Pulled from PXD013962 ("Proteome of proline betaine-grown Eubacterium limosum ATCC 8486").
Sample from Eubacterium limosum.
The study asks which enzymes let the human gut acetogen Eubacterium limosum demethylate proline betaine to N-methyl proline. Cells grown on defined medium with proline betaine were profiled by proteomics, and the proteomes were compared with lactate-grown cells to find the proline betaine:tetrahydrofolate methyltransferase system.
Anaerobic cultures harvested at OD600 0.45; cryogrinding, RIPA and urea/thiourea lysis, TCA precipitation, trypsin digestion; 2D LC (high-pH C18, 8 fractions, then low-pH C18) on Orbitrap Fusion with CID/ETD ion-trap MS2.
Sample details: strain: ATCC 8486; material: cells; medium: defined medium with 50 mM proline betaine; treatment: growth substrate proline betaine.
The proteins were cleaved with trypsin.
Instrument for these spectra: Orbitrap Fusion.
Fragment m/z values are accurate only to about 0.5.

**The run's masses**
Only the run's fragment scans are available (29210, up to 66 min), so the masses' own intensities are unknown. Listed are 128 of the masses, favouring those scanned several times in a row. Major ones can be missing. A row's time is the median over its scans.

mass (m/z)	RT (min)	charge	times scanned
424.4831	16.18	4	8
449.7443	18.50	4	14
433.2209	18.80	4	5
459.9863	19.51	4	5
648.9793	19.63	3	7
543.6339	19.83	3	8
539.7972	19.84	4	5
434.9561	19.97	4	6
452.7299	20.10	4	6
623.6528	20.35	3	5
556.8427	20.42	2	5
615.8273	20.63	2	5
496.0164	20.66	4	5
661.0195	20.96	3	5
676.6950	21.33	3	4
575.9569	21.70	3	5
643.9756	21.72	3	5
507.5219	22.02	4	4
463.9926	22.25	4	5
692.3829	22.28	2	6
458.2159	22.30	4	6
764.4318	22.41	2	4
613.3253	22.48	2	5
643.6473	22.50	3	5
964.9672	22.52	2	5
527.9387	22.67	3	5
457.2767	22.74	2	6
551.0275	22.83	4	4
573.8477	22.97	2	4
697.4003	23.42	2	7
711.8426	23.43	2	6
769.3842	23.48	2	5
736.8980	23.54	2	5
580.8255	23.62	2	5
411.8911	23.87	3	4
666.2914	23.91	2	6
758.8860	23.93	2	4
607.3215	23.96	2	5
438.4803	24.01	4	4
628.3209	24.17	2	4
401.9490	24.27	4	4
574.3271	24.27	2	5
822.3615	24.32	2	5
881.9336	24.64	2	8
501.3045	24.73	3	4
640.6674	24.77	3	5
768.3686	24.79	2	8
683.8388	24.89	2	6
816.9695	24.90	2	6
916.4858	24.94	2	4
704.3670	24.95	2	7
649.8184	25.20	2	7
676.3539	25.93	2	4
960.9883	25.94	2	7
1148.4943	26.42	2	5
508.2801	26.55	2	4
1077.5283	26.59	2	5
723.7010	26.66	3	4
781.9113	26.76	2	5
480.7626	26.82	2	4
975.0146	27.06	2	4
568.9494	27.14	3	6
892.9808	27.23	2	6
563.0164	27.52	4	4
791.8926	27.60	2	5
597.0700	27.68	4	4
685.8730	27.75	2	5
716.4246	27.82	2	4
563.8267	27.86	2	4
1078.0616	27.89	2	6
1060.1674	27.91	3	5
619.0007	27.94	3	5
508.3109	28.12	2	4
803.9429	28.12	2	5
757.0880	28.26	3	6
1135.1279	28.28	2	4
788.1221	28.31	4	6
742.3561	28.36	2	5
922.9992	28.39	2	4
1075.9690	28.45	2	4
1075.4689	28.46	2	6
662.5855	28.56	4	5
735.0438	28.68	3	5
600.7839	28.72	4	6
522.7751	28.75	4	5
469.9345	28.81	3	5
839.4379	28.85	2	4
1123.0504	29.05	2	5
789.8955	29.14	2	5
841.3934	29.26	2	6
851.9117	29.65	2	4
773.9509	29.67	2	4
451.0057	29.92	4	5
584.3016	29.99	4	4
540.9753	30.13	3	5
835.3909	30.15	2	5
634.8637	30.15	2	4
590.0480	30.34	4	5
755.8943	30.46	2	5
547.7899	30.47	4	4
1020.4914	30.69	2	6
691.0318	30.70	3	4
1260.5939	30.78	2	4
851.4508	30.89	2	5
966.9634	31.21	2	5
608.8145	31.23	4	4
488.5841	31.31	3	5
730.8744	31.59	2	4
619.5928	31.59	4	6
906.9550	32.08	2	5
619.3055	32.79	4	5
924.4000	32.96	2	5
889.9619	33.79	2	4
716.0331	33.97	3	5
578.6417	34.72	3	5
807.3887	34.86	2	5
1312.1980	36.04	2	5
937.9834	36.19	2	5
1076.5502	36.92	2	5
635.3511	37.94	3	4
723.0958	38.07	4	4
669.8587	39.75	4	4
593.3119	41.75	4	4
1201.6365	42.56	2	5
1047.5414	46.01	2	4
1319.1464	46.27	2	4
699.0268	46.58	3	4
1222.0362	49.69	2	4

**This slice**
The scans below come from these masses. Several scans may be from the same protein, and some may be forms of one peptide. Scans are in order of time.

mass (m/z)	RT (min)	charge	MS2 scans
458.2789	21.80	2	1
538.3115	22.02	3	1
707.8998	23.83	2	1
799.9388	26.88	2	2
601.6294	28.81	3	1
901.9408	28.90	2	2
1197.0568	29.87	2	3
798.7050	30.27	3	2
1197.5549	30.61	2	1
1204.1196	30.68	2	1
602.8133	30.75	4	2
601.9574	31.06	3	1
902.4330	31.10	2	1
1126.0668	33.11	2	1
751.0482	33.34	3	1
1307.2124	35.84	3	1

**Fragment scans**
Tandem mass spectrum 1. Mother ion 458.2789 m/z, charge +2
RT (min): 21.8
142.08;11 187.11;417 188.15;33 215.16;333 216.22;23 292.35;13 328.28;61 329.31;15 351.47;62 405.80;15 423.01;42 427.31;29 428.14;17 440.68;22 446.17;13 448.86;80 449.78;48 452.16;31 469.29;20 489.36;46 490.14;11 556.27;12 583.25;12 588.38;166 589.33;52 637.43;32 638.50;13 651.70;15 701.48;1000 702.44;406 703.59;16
Identified fragments: 187.11 a2+ | 215.16 b2+ | 328.28 b3+ | 351.47 y6++ | 427.31 b4+ | 489.36 y4+ | 588.38 y5+ | 589.33 y5+ 13C | 637.43 b6-H2O+ | 638.50 b6-H2O+ 13C | 701.48 y6+ | 702.44 y6+ 13C
Suggested sequence: TIIVEVNK
Confidence in the match: 0.99
Lower-ranked matches: none in contention
From: Butyryl-CoA:acetate CoA-transferase (B2M23_20590, A0AAC9QXY4)

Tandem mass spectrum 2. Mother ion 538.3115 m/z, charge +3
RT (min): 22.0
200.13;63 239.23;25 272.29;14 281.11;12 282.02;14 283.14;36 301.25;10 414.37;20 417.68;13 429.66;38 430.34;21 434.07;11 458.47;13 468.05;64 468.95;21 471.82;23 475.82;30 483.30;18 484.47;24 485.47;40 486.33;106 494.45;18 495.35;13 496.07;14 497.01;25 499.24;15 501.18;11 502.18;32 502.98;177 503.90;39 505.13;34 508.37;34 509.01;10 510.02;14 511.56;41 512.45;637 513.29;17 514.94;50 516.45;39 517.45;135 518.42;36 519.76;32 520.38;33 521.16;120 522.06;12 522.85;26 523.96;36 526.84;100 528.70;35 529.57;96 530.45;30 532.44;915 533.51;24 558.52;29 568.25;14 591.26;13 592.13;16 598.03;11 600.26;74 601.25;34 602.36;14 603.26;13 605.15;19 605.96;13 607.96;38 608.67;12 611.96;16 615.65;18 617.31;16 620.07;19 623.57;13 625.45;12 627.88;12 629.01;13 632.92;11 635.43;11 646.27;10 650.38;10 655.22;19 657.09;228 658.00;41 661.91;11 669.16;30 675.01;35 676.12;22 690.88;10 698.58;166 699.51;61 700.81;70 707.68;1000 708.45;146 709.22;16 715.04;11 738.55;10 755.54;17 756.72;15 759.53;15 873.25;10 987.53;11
Identified fragments: 200.13 b2+ | 283.14 b3-H2O+ | 429.66 y7++ | 517.45 y4+ | 518.42 y4+ 13C | 532.44 precursor-H2O+++ | 600.26 y10++ | 657.09 y11++ | 698.58 y12-H2O++ | 707.68 y12++
Suggested sequence: AKTIIVEVNKNMPR
Confidence in the match: 0.99
Lower-ranked matches: none in contention
From: Butyryl-CoA:acetate CoA-transferase (B2M23_20590, A0AAC9QXY4)

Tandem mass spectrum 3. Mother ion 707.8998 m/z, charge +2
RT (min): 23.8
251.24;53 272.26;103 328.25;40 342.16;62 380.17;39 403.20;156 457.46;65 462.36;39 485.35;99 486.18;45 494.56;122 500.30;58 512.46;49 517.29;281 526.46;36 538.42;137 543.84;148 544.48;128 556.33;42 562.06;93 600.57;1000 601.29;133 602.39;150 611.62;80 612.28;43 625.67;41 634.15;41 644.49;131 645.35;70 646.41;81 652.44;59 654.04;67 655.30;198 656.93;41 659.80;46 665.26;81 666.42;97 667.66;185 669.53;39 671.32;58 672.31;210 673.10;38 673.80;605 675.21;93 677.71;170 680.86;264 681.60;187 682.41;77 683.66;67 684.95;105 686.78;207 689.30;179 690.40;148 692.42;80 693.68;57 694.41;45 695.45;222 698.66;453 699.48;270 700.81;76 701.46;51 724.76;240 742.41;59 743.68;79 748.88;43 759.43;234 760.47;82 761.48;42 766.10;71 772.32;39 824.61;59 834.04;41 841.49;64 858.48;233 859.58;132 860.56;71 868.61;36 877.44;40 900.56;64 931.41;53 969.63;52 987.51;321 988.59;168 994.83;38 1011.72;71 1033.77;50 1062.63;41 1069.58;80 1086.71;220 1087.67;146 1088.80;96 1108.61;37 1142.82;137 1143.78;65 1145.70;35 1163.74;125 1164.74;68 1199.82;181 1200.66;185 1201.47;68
Identified fragments: 272.26 y2+ | 328.25 b3+ | 403.20 y3+ | 494.56 y8++ | 500.30 y4-NH3+ | 517.29 y4+ | 538.42 b5-H2O+ | 543.84 y9++ | 556.33 b5+ | 600.57 y10++ | 645.35 y5+ | 655.30 b6+ | 656.93 y11++ | 698.66 precursor-H2O++ | 742.41 y6-NH3+ | 759.43 y6+ | 760.47 y6+ 13C | 841.49 y7-NH3+ | 858.48 y7+ | 859.58 y7+ 13C | 987.51 y8+ | 988.59 y8+ 13C | 1011.72 b9+ | 1069.58 y9-NH3+ | 1086.71 y9+ | 1087.67 y9+ 13C | 1199.82 y10+
Suggested sequence: TIIVEVNKNMPR at M+1
Confidence in the match: 0.99
Lower-ranked matches: none in contention
From: Butyryl-CoA:acetate CoA-transferase (B2M23_20590, A0AAC9QXY4)

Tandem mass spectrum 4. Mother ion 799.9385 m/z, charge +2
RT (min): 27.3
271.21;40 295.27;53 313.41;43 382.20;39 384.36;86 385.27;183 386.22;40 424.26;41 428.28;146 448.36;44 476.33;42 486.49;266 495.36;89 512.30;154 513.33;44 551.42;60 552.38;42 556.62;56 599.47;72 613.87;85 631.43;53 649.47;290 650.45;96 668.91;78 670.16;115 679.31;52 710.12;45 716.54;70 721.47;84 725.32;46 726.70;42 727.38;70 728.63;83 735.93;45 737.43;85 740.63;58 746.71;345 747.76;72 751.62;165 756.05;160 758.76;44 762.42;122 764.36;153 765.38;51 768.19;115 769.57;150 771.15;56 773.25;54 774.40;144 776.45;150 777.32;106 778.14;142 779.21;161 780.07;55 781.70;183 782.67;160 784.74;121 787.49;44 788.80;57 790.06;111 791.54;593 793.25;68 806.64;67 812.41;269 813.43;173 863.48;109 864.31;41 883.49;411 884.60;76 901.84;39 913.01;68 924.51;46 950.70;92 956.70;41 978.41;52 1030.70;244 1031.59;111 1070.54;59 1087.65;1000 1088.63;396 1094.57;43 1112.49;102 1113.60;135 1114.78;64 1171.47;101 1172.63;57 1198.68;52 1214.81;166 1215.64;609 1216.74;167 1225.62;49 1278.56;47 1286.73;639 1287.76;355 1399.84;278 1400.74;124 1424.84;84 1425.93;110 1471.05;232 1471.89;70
Identified fragments: 271.21 y2-NH3+ | 295.27 b3-H2O+ | 313.41 b3+ | 384.36 b4+ | 385.27 y3+ | 386.22 y3+ 13C | 486.49 y4+ | 495.36 b5-NH3+ | 512.30 b5+ | 513.33 b5+ 13C | 551.42 b6-H2O+ | 631.43 y5-H2O+ | 649.47 y5+ | 650.45 y5+ 13C | 716.54 b7+ | 735.93 y13++ | 769.57 b8-H2O+ | 787.49 b8+ | 812.41 y6+ | 813.43 y6+ 13C | 883.49 y7+ | 884.60 y7+ 13C | 950.70 b9+ | 1030.70 y8+ | 1031.59 y8+ 13C | 1070.54 y9-NH3+ | 1087.65 y9+ | 1088.63 y9+ 13C | 1113.60 b10+ | 1114.78 b10+ 13C | 1198.68 y10-NH3+ | 1214.81 b11+ | 1215.64 y10+ | 1216.74 y10+ 13C | 1286.73 y11+ | 1287.76 y11+ 13C | 1399.84 y12+ | 1400.74 y12+ 13C | 1424.84 b13+ | 1471.05 y13+ | 1471.89 y13+ 13C
Suggested sequence: KAIAQGFAYYTPIR
Confidence in the match: 0.99
Lower-ranked matches: none in contention
From: Butyryl-CoA:acetate CoA-transferase (B2M23_20590, A0AAC9QXY4)

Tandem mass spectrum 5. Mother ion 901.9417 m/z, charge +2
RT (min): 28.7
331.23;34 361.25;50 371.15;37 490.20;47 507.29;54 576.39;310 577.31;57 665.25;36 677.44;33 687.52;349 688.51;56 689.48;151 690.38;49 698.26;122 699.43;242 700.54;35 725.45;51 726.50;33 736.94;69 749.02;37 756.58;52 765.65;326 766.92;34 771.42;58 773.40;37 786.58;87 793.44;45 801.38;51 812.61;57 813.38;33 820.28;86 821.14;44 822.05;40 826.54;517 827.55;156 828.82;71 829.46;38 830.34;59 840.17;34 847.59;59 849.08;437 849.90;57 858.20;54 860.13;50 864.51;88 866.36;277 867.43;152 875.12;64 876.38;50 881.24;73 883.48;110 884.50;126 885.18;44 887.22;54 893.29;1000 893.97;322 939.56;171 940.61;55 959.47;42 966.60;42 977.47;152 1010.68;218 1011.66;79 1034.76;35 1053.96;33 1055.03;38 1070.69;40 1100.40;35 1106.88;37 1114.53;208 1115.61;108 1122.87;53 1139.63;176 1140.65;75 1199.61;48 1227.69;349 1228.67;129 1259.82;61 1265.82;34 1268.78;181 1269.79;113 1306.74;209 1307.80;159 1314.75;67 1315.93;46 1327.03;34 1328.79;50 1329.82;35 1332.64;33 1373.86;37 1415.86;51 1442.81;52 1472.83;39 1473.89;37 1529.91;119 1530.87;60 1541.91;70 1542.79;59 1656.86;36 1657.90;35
Identified fragments: 331.23 b3+ | 361.25 y3+ | 507.29 a5+ | 576.39 y5+ | 577.31 y5+ 13C | 689.48 y6+ | 690.38 y6+ 13C | 699.43 y12-H2O++ | 736.94 y13++ | 765.65 y14++ | 793.44 b7+ | 826.54 y7+ | 827.55 y7+ 13C | 864.51 b8+ | 893.29 precursor-H2O++ | 939.56 y8+ | 940.61 y8+ 13C | 959.47 b9-H2O+ | 977.47 b9+ | 1010.68 y9+ | 1011.66 y9+ 13C | 1114.53 b10+ | 1115.61 b10+ 13C | 1139.63 y10+ | 1140.65 y10+ 13C | 1227.69 b11+ | 1228.67 b11+ 13C | 1268.78 y11+ | 1269.79 y11+ 13C | 1314.75 b12+ | 1315.93 b12+ 13C | 1415.86 y12+ | 1442.81 b13+ | 1472.83 y13+ | 1473.89 y13+ 13C | 1529.91 y14+ | 1530.87 y14+ 13C | 1541.91 b14+ | 1542.79 b14+ 13C | 1656.86 b15+ | 1657.90 b15+ 13C
Suggested sequence: C[Carbamidomethyl]LGGFEEAIHISQVDK
Confidence in the match: 0.99
Lower-ranked matches: none in contention
From: Butyryl-CoA:acetate CoA-transferase (B2M23_20590, A0AAC9QXY4)

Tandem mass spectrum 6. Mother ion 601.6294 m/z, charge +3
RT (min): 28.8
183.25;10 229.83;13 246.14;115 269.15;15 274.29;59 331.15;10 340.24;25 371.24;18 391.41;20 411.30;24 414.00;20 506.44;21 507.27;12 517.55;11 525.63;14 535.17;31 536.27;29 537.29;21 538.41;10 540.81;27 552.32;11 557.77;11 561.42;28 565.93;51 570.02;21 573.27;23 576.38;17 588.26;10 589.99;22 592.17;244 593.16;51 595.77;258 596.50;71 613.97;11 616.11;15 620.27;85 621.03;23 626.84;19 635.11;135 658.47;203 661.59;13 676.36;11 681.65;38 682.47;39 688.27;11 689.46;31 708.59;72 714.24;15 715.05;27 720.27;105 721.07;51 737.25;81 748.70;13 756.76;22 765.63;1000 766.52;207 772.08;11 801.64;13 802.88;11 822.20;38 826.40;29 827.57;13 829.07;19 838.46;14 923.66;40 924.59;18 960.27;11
The same neutral mass as scan 5, in a different charge state and at about the same time. The peaks in common include that scan's y6+, y7+, y13++ and y14++.
Identified fragments: 246.14 a2+ | 274.29 b2+ | 535.17 b5+ | 595.77 precursor-H2O+++ | 635.11 y11++ | 689.46 y6+ | 708.59 y12++ | 737.25 y13++ | 765.63 y14++ | 822.20 y15++ | 826.40 y7+ | 827.57 y7+ 13C
Suggested sequence: C[Carbamidomethyl]LGGFEEAIHISQVDK
Confidence in the match: 0.99
Lower-ranked matches: none in contention
From: Butyryl-CoA:acetate CoA-transferase (B2M23_20590, A0AAC9QXY4)

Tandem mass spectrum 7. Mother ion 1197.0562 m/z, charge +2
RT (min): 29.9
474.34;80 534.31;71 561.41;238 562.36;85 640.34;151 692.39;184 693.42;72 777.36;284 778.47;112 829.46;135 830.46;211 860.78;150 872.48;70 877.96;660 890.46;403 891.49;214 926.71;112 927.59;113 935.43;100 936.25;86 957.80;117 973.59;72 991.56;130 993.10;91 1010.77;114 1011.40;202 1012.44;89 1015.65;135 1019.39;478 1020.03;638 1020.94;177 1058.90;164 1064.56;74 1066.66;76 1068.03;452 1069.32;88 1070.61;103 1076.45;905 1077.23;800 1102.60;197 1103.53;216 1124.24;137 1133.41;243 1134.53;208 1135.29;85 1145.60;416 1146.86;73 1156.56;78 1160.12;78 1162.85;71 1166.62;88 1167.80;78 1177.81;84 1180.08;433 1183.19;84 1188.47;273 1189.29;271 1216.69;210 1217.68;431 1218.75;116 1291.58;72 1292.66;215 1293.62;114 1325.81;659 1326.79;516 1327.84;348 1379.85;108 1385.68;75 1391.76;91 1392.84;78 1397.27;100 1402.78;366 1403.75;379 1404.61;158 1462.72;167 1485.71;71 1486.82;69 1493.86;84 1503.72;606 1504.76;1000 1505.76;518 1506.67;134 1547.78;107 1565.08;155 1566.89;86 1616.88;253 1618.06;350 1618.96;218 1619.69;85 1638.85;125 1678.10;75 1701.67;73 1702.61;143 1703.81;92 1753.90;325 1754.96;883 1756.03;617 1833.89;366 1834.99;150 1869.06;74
Identified fragments: 474.34 y4+ | 561.41 y5+ | 562.36 y5+ 13C | 640.34 b6+ | 692.39 y6+ | 693.42 y6+ 13C | 777.36 b7+ | 778.47 b7+ 13C | 829.46 y7+ | 872.48 b8-H2O+ | 890.46 b8+ | 891.49 b8+ 13C | 973.59 b9-H2O+ | 991.56 b9+ | 1015.65 y8+ | 1019.39 y17++ | 1076.45 y18++ | 1102.60 y9+ | 1216.69 y10+ | 1291.58 b11+ | 1385.68 y11-NH3+ | 1402.78 y11+ | 1403.75 y11+ 13C | 1485.71 y12-H2O+ | 1486.82 y12-H2O+ 13C | 1503.72 y12+ | 1547.78 b13-NH3+ | 1616.88 y13+ | 1701.67 b14+ | 1753.90 y14+ | 1869.06 y15+
Suggested sequence: IENPADHITWNSWHMSGIER
Confidence in the match: 0.99
Lower-ranked matches: none in contention
From: Butyryl-CoA:acetate CoA-transferase (B2M23_20590, A0AAC9QXY4)

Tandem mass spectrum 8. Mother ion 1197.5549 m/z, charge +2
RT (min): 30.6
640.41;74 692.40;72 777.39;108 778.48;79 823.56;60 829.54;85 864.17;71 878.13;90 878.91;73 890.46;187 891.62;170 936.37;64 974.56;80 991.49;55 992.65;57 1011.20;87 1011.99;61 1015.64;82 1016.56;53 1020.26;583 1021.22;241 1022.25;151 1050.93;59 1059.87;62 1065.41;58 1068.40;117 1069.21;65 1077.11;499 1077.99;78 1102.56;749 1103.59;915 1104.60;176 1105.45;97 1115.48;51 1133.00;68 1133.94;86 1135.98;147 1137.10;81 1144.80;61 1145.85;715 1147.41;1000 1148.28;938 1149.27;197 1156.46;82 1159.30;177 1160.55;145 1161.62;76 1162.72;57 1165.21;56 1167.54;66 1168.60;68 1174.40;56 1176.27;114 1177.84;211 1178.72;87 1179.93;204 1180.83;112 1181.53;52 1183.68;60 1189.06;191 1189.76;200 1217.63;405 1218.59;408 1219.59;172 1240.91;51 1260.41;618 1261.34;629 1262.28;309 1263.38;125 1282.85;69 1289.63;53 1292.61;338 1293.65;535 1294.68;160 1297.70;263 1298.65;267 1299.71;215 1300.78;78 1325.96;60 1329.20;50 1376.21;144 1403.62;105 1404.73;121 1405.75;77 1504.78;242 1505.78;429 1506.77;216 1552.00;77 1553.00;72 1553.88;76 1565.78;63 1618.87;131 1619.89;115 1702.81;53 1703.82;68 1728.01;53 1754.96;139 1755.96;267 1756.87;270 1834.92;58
Compared with scan 7, the neutral mass is about 1.00 Da heavier. Recurring here: scan 7's b6+, b7+, b8+, b9+, y6+, y7+, y8+ and y9+.
Identified fragments: 640.41 b6+ | 692.40 y6+ | 777.39 b7+ | 829.54 y7+ | 878.13 y14++ | 890.46 b8+ | 974.56 b9-NH3+ | 991.49 b9+ | 1015.64 y8+ | 1016.56 y8+ 13C | 1102.56 y9+ | 1160.55 b10-NH3+ | 1161.62 b10-NH3+ 13C | 1217.63 y10+ | 1292.61 b11+ | 1403.62 y11+ | 1504.78 y12+ | 1565.78 b13+ | 1702.81 b14+ | 1703.82 b14+ 13C | 1754.96 y14+
Suggested sequence: IENPADHITWN[Deamidated]SWHMSGIER
Confidence in the match: 0.80
Lower-ranked matches: none in contention
From: Butyryl-CoA:acetate CoA-transferase (B2M23_20590, A0AAC9QXY4), if the peptide is right

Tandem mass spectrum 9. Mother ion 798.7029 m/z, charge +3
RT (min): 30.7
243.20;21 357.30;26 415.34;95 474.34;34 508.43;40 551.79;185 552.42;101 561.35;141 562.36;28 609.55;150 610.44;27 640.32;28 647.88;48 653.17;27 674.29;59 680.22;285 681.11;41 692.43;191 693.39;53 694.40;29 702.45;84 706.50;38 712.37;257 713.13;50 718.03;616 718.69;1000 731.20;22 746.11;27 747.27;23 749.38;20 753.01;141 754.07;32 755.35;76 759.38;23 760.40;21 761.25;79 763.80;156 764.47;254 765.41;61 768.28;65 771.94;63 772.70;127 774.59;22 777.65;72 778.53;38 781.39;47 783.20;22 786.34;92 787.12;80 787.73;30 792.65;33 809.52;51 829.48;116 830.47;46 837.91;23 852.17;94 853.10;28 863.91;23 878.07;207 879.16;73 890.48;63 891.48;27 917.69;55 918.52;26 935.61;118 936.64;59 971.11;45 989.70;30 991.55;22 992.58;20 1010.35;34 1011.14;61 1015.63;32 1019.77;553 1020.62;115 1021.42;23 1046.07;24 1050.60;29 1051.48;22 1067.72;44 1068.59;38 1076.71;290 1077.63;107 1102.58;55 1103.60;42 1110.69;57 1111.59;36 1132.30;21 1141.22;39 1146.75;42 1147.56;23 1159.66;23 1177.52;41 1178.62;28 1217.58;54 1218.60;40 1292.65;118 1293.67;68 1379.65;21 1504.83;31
Against scan 7, the neutral mass is about 0.99 Da heavier. Shared peaks include that scan's y4+, y5+, y6+, y7+, y8+, y9+, y17++ and y18++.
Identified fragments: 243.20 b2+ | 357.30 b3+ | 415.34 y7++ | 474.34 y4+ | 551.79 y9++ | 561.35 y5+ | 562.36 y5+ 13C | 609.55 y10++ | 640.32 b6+ | 680.22 y17+++ | 692.43 y6+ | 693.39 y6+ 13C | 702.45 y11++ | 718.03 y18+++ | 753.01 y12++ | 759.38 b7-H2O+ | 809.52 y13++ | 829.48 y7+ | 830.47 y7+ 13C | 852.17 b14++ | 878.07 y14++ | 890.48 b8+ | 891.48 b8+ 13C | 935.61 y15++ | 971.11 y16++ | 991.55 b9+ | 1015.63 y8+ | 1019.77 y17++ | 1046.07 b18++ | 1076.71 y18++ | 1102.58 y9+ | 1103.60 y9+ 13C | 1110.69 b19++ | 1141.22 y19++ | 1177.52 b10+ | 1178.62 b10+ 13C | 1217.58 y10+ | 1218.60 y10+ 13C | 1292.65 b11+ | 1293.67 b11+ 13C | 1379.65 b12+ | 1504.83 y12+
Suggested sequence: IENPADHITWN[Deamidated]SWHMSGIER
Confidence in the match: 0.99
Lower-ranked matches: none in contention
From: Butyryl-CoA:acetate CoA-transferase (B2M23_20590, A0AAC9QXY4)

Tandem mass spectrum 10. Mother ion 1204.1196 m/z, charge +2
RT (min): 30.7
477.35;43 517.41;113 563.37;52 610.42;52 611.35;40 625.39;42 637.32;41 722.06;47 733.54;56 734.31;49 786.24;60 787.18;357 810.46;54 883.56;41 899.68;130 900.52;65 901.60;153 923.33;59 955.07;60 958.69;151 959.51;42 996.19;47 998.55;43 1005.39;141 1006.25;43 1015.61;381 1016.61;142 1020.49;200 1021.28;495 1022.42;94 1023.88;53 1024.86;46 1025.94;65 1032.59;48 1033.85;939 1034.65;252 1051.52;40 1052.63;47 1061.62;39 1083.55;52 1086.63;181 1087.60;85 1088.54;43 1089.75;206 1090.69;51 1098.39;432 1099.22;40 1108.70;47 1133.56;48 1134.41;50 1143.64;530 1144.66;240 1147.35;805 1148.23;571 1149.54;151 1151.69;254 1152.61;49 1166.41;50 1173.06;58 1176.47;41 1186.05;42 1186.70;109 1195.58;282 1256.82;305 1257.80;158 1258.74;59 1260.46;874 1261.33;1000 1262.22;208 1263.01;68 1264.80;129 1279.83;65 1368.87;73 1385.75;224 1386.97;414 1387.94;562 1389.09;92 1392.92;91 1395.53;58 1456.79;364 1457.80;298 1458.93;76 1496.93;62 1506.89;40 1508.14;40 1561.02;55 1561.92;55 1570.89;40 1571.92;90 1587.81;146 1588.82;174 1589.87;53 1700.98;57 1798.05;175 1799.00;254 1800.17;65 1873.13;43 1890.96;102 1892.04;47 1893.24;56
Identified fragments: 517.41 y4+ | 610.42 b6+ | 733.54 y6+ | 883.56 y8-H2O+ | 899.68 y18++ | 901.60 y8+ | 958.69 y9+ | 959.51 y9+ 13C | 998.55 y10-NH3+ | 1005.39 y20++ or b10-NH3+ | 1015.61 y10+ | 1016.61 y10+ 13C | 1033.85 y21++ | 1086.63 y11+ | 1087.60 y11+ 13C | 1098.39 y22++ | 1133.56 b11-H2O+ | 1143.64 y12+ | 1144.66 y12+ 13C | 1151.69 b11+ | 1152.61 b11+ 13C | 1256.82 y13+ | 1257.80 y13+ 13C | 1264.80 b12+ | 1385.75 y14+ | 1392.92 b14+ | 1456.79 y15+ | 1457.80 y15+ 13C | 1506.89 b16+ | 1570.89 y16-NH3+ | 1587.81 y16+ | 1588.82 y16+ 13C | 1700.98 y17+ | 1798.05 y18+ | 1873.13 b20-H2O+ | 1890.96 b20+ | 1892.04 b20+ 13C
Suggested sequence: IVEGPNPLMAELGAGGPATDVDKR
Confidence in the match: 0.99
Lower-ranked matches: none in contention
From: Butyryl-CoA:acetate CoA-transferase (B2M23_20590, A0AAC9QXY4)

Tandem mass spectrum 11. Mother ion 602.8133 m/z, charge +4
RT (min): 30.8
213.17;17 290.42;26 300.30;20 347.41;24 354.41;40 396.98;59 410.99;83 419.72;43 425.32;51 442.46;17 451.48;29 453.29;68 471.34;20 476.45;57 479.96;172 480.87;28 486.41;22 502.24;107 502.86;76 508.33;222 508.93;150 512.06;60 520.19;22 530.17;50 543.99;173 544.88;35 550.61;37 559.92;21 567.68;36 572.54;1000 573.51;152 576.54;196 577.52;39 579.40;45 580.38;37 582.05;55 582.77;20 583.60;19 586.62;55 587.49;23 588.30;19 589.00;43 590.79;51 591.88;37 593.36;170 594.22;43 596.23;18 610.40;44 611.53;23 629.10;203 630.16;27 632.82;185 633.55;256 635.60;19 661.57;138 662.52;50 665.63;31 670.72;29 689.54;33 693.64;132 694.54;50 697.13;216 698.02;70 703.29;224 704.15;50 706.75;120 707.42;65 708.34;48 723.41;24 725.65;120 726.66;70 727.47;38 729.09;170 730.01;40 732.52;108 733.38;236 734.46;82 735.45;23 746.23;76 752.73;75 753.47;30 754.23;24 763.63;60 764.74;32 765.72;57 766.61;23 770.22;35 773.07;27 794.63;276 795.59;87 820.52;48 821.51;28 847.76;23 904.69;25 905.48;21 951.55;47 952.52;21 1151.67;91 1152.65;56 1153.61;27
Identified fragments: 213.17 b2+ | 410.99 b8++ | 479.96 y9++ | 508.33 y10++ | 543.99 y11++ | 572.54 y12++ | 576.54 b11++ | 593.36 b6-NH3+ | 594.22 b6-NH3+ 13C | 610.40 b6+ | 611.53 b6+ 13C | 629.10 y13++ | 632.82 b12++ | 661.57 b13++ | 693.64 y14++ | 697.13 b14++ | 707.42 b7+ | 725.65 b15++ | 729.09 y15++ | 732.52 y22+++ | 733.38 y6+ | 734.46 y6+ 13C | 794.63 y16++ | 820.52 b8+ | 821.51 b8+ 13C | 951.55 b9+ | 952.52 b9+ 13C | 1151.67 b11+ | 1152.65 b11+ 13C
Suggested sequence: IVEGPNPLMAELGAGGPATDVDKR at M+1
Confidence in the match: 0.99
Lower-ranked matches: none in contention
From: Butyryl-CoA:acetate CoA-transferase (B2M23_20590, A0AAC9QXY4)

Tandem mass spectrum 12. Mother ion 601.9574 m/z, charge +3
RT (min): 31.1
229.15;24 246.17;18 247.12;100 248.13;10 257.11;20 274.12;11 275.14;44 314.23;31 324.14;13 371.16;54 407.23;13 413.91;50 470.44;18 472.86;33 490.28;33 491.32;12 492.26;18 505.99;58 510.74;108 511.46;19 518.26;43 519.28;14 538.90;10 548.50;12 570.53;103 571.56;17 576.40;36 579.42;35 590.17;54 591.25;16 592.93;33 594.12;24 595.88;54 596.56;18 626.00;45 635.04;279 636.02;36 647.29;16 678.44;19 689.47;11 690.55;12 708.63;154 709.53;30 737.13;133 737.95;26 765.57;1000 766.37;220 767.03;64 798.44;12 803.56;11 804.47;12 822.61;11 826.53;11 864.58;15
Identified fragments: 490.28 y4+ | 491.32 y4+ 13C | 570.53 y10++ | 635.04 y11++ | 708.63 y12++ | 737.13 y13++ | 765.57 y14++
Suggested sequence: C[Carbamidomethyl]LGGFEEAIHISQ[Deamidated]VDK
Confidence in the match: 0.40
Lower-ranked matches: none in contention
From: Butyryl-CoA:acetate CoA-transferase (B2M23_20590, A0AAC9QXY4), if the peptide is right

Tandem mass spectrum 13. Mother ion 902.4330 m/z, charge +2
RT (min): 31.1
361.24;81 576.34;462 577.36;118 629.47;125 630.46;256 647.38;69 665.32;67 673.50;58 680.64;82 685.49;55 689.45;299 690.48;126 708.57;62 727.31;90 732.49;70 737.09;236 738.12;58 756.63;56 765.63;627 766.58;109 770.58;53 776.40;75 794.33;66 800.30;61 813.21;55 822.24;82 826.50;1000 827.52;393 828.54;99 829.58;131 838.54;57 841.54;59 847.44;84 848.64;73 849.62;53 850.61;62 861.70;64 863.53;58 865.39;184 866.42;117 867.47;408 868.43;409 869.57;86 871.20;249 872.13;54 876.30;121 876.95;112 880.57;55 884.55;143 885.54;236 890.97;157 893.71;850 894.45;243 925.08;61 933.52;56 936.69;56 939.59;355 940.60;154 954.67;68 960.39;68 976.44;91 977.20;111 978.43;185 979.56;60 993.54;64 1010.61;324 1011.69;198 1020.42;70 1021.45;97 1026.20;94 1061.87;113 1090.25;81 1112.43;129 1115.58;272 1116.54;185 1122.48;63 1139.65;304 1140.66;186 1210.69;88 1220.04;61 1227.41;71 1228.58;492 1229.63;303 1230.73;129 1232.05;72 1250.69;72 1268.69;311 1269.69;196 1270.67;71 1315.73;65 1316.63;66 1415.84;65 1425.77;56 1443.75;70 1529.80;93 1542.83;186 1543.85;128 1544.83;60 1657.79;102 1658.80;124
Identified fragments: nothing assigned
Suggested sequence: unassigned

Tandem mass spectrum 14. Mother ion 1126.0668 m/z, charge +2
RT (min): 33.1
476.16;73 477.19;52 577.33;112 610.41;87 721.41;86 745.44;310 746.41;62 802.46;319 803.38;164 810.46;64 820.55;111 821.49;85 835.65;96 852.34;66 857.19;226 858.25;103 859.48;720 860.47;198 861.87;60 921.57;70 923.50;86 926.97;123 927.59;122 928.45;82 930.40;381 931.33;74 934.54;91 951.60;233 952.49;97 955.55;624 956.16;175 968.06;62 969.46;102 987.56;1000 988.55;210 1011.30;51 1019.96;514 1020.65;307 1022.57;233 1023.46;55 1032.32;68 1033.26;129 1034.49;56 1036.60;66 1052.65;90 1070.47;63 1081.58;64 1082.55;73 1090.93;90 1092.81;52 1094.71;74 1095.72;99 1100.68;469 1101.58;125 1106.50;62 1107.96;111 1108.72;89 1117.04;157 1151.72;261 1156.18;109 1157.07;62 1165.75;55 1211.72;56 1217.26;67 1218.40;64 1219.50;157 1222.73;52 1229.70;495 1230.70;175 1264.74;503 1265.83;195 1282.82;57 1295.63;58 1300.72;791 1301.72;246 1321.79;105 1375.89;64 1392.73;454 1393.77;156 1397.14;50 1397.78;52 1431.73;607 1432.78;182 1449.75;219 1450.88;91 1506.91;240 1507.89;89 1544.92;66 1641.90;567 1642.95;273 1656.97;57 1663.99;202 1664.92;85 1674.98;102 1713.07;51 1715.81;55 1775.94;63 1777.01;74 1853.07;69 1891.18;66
Against scan 10, the neutral mass is about 156.11 Da lighter. The peaks in common include that scan's b6+, b11+, b12+, b14+ and b16+. Shifted by that mass: scan 10's y6+ to 577.33 (y5+ here), y8+ to 745.44 (y7+ here), y9+ to 802.46 (y8+ here), y10+ to 859.48 (y9+ here), y11+ to 930.40 (y10+ here).
Identified fragments: 476.16 y4+ | 577.33 y5+ | 610.41 b6+ | 745.44 y7+ | 746.41 y7+ 13C | 802.46 y8+ | 803.38 y8+ 13C | 820.55 b8+ | 859.48 y9+ | 860.47 y9+ 13C | 923.50 a9+ | 926.97 y19++ | 930.40 y10+ | 931.33 y10+ 13C | 934.54 b9-NH3+ | 951.60 b9+ | 952.49 b9+ 13C | 955.55 y20++ | 969.46 y11-H2O+ | 987.56 y11+ | 988.55 y11+ 13C | 1019.96 y21++ | 1022.57 b10+ | 1023.46 b10+ 13C | 1082.55 y12-H2O+ | 1100.68 y12+ | 1101.58 y12+ 13C | 1117.04 precursor-H2O++ | 1151.72 b11+ | 1211.72 y13-H2O+ | 1229.70 y13+ | 1230.70 y13+ 13C | 1264.74 b12+ | 1265.83 b12+ 13C | 1282.82 y14-H2O+ | 1300.72 y14+ | 1301.72 y14+ 13C | 1321.79 b13+ | 1375.89 b14-NH3+ | 1392.73 b14+ | 1393.77 b14+ 13C | 1431.73 y15+ | 1449.75 b15+ | 1450.88 b15+ 13C | 1506.91 b16+ | 1507.89 b16+ 13C | 1544.92 y16+ | 1641.90 y17+ | 1642.95 y17+ 13C | 1656.97 b18-H2O+ | 1674.98 b18+ | 1775.94 b19+ | 1777.01 b19+ 13C | 1853.07 y19+
Suggested sequence: IVEGPNPLMAELGAGGPATDVDK
Confidence in the match: 0.99
Lower-ranked matches: none in contention
From: Butyryl-CoA:acetate CoA-transferase (B2M23_20590, A0AAC9QXY4)

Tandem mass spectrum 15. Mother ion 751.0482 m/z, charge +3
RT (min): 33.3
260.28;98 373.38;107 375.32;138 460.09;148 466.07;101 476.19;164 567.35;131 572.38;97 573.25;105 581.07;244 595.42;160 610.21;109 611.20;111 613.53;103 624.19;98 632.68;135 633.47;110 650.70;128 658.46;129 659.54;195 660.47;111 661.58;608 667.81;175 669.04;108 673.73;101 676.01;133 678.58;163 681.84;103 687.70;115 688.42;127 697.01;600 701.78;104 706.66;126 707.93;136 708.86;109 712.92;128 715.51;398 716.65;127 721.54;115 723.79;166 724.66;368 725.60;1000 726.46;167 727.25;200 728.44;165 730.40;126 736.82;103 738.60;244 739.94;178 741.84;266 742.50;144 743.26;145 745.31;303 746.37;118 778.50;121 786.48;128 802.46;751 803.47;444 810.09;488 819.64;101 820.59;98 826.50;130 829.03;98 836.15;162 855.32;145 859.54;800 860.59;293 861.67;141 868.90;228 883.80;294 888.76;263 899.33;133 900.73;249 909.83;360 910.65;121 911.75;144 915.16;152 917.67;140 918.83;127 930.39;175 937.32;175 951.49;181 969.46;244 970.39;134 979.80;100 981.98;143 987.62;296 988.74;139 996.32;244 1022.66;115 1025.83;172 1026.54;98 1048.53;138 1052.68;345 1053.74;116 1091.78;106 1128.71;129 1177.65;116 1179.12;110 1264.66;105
The same neutral mass as scan 14, in a different charge state and at about the same time. The peaks in common include scan 14's b9+, b10+, b12+, y4+, y8+, y9+, y10+ and y11+.
Identified fragments: 476.19 y4+ | 661.58 b13++ | 697.01 b14++ | 725.60 b15++ | 802.46 y8+ | 803.47 y8+ 13C | 859.54 y9+ | 860.59 y9+ 13C | 888.76 b19++ | 930.39 y10+ | 951.49 b9+ | 987.62 y11+ | 988.74 y11+ 13C | 1022.66 b10+ | 1264.66 b12+
Suggested sequence: IVEGPNPLMAELGAGGPATDVDK
Confidence in the match: 0.90
Lower-ranked matches: none in contention
From: Butyryl-CoA:acetate CoA-transferase (B2M23_20590, A0AAC9QXY4)

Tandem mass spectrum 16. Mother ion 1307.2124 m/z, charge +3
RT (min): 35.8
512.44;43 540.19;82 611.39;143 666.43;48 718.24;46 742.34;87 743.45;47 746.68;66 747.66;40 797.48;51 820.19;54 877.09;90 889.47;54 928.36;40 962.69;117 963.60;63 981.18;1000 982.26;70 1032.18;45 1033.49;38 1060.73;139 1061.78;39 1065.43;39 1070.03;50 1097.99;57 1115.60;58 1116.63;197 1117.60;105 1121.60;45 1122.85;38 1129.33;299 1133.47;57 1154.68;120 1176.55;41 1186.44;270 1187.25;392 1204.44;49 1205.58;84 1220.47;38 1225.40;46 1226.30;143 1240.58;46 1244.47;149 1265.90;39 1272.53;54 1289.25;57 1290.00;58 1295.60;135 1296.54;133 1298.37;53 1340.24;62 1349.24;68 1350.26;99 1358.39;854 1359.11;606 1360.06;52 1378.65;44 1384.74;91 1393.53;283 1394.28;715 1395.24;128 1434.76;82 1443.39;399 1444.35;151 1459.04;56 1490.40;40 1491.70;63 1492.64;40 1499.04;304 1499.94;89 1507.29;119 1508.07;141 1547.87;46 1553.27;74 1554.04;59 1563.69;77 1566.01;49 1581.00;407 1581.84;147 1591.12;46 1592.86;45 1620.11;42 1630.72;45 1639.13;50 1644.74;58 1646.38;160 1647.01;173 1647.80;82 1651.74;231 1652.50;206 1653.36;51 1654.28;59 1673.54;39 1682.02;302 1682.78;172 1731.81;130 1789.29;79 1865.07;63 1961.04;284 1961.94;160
Identified fragments: 540.19 b5-NH3+ | 611.39 b6-NH3+ | 666.43 y5+ | 718.24 y12++ | 742.34 b7-NH3+ | 743.45 b7-NH3+ 13C | 797.48 y6+ | 889.47 b8-NH3+ | 928.36 y7+ | 1060.73 y18++ | 1065.43 y8+ | 1115.60 b10-H2O+ | 1116.63 b10-NH3+ | 1117.60 b10-NH3+ 13C | 1129.33 y19++ | 1133.47 b10+ | 1187.25 y20++ | 1204.44 b11+ | 1205.58 b21-H2O++ or y10-H2O+ | 1226.30 y32+++ | 1244.47 y21++ | 1349.24 b24++ | 1358.39 y23++ | 1384.74 b25++ | 1394.28 y24++ | 1434.76 y25-H2O++ | 1443.39 y25++ | 1508.07 y26++ | 1547.87 b14+ | 1581.00 y27++ | 1644.74 b15-H2O+ | 1647.01 y28++ | 1682.02 y29++ | 1731.81 y30++ | 1789.29 y31++
Suggested sequence: QDVDVAMFQVAPMDDHGYFNFGPN[Deamidated]ASHMMAMC[Carbamidomethyl]ER
Confidence in the match: 0.60
Lower-ranked matches: QDVDVAMFQVAPMDDHGYFN[Deamidated]FGPNASHMMAMC[Carbamidomethyl]ER (confidence 0.30)
Localization is not certain.
From: Butyryl-CoA:acetate CoA-transferase (B2M23_20590, A0AAC9QXY4)

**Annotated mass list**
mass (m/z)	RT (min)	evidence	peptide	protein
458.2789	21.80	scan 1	TIIVEVNK	Butyryl-CoA:acetate CoA-transferase (A0AAC9QXY4)
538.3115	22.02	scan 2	AKTIIVEVNKNMPR	Butyryl-CoA:acetate CoA-transferase (A0AAC9QXY4)
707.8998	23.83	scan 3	TIIVEVNKNMPR at M+1	Butyryl-CoA:acetate CoA-transferase (A0AAC9QXY4)
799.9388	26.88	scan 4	KAIAQGFAYYTPIR	Butyryl-CoA:acetate CoA-transferase (A0AAC9QXY4)
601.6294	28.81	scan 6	C[Carbamidomethyl]LGGFEEAIHISQVDK	Butyryl-CoA:acetate CoA-transferase (A0AAC9QXY4)
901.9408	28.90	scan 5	C[Carbamidomethyl]LGGFEEAIHISQVDK	Butyryl-CoA:acetate CoA-transferase (A0AAC9QXY4)
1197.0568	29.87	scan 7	IENPADHITWNSWHMSGIER	Butyryl-CoA:acetate CoA-transferase (A0AAC9QXY4)
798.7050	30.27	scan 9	IENPADHITWN[Deamidated]SWHMSGIER	Butyryl-CoA:acetate CoA-transferase (A0AAC9QXY4)
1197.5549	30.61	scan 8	IENPADHITWN[Deamidated]SWHMSGIER (uncertain)	Butyryl-CoA:acetate CoA-transferase (A0AAC9QXY4), if the peptide is right
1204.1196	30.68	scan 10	IVEGPNPLMAELGAGGPATDVDKR	Butyryl-CoA:acetate CoA-transferase (A0AAC9QXY4)
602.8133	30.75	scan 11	IVEGPNPLMAELGAGGPATDVDKR at M+1	Butyryl-CoA:acetate CoA-transferase (A0AAC9QXY4)
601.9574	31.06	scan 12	C[Carbamidomethyl]LGGFEEAIHISQ[Deamidated]VDK (only a guess)	Butyryl-CoA:acetate CoA-transferase (A0AAC9QXY4), if the peptide is right
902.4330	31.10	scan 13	unlabelled	-
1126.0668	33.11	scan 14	IVEGPNPLMAELGAGGPATDVDK	Butyryl-CoA:acetate CoA-transferase (A0AAC9QXY4)
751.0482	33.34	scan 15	IVEGPNPLMAELGAGGPATDVDK	Butyryl-CoA:acetate CoA-transferase (A0AAC9QXY4)
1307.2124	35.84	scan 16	QDVDVAMFQVAPMDDHGYFNFGPN[Deamidated]ASHMMAMC[Carbamidomethyl]ER (site uncertain)	Butyryl-CoA:acetate CoA-transferase (A0AAC9QXY4)

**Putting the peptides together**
- Scans 1, 2, 3, 4, 5, 6, 7, 9, 10, 11, 14, 15 and 16: 9 peptides of Butyryl-CoA:acetate CoA-transferase (B2M23_20590, A0AAC9QXY4). These scans cover residues 71-104 and 117-204 of its 450 residues. Scans 8 and 12 may belong here too.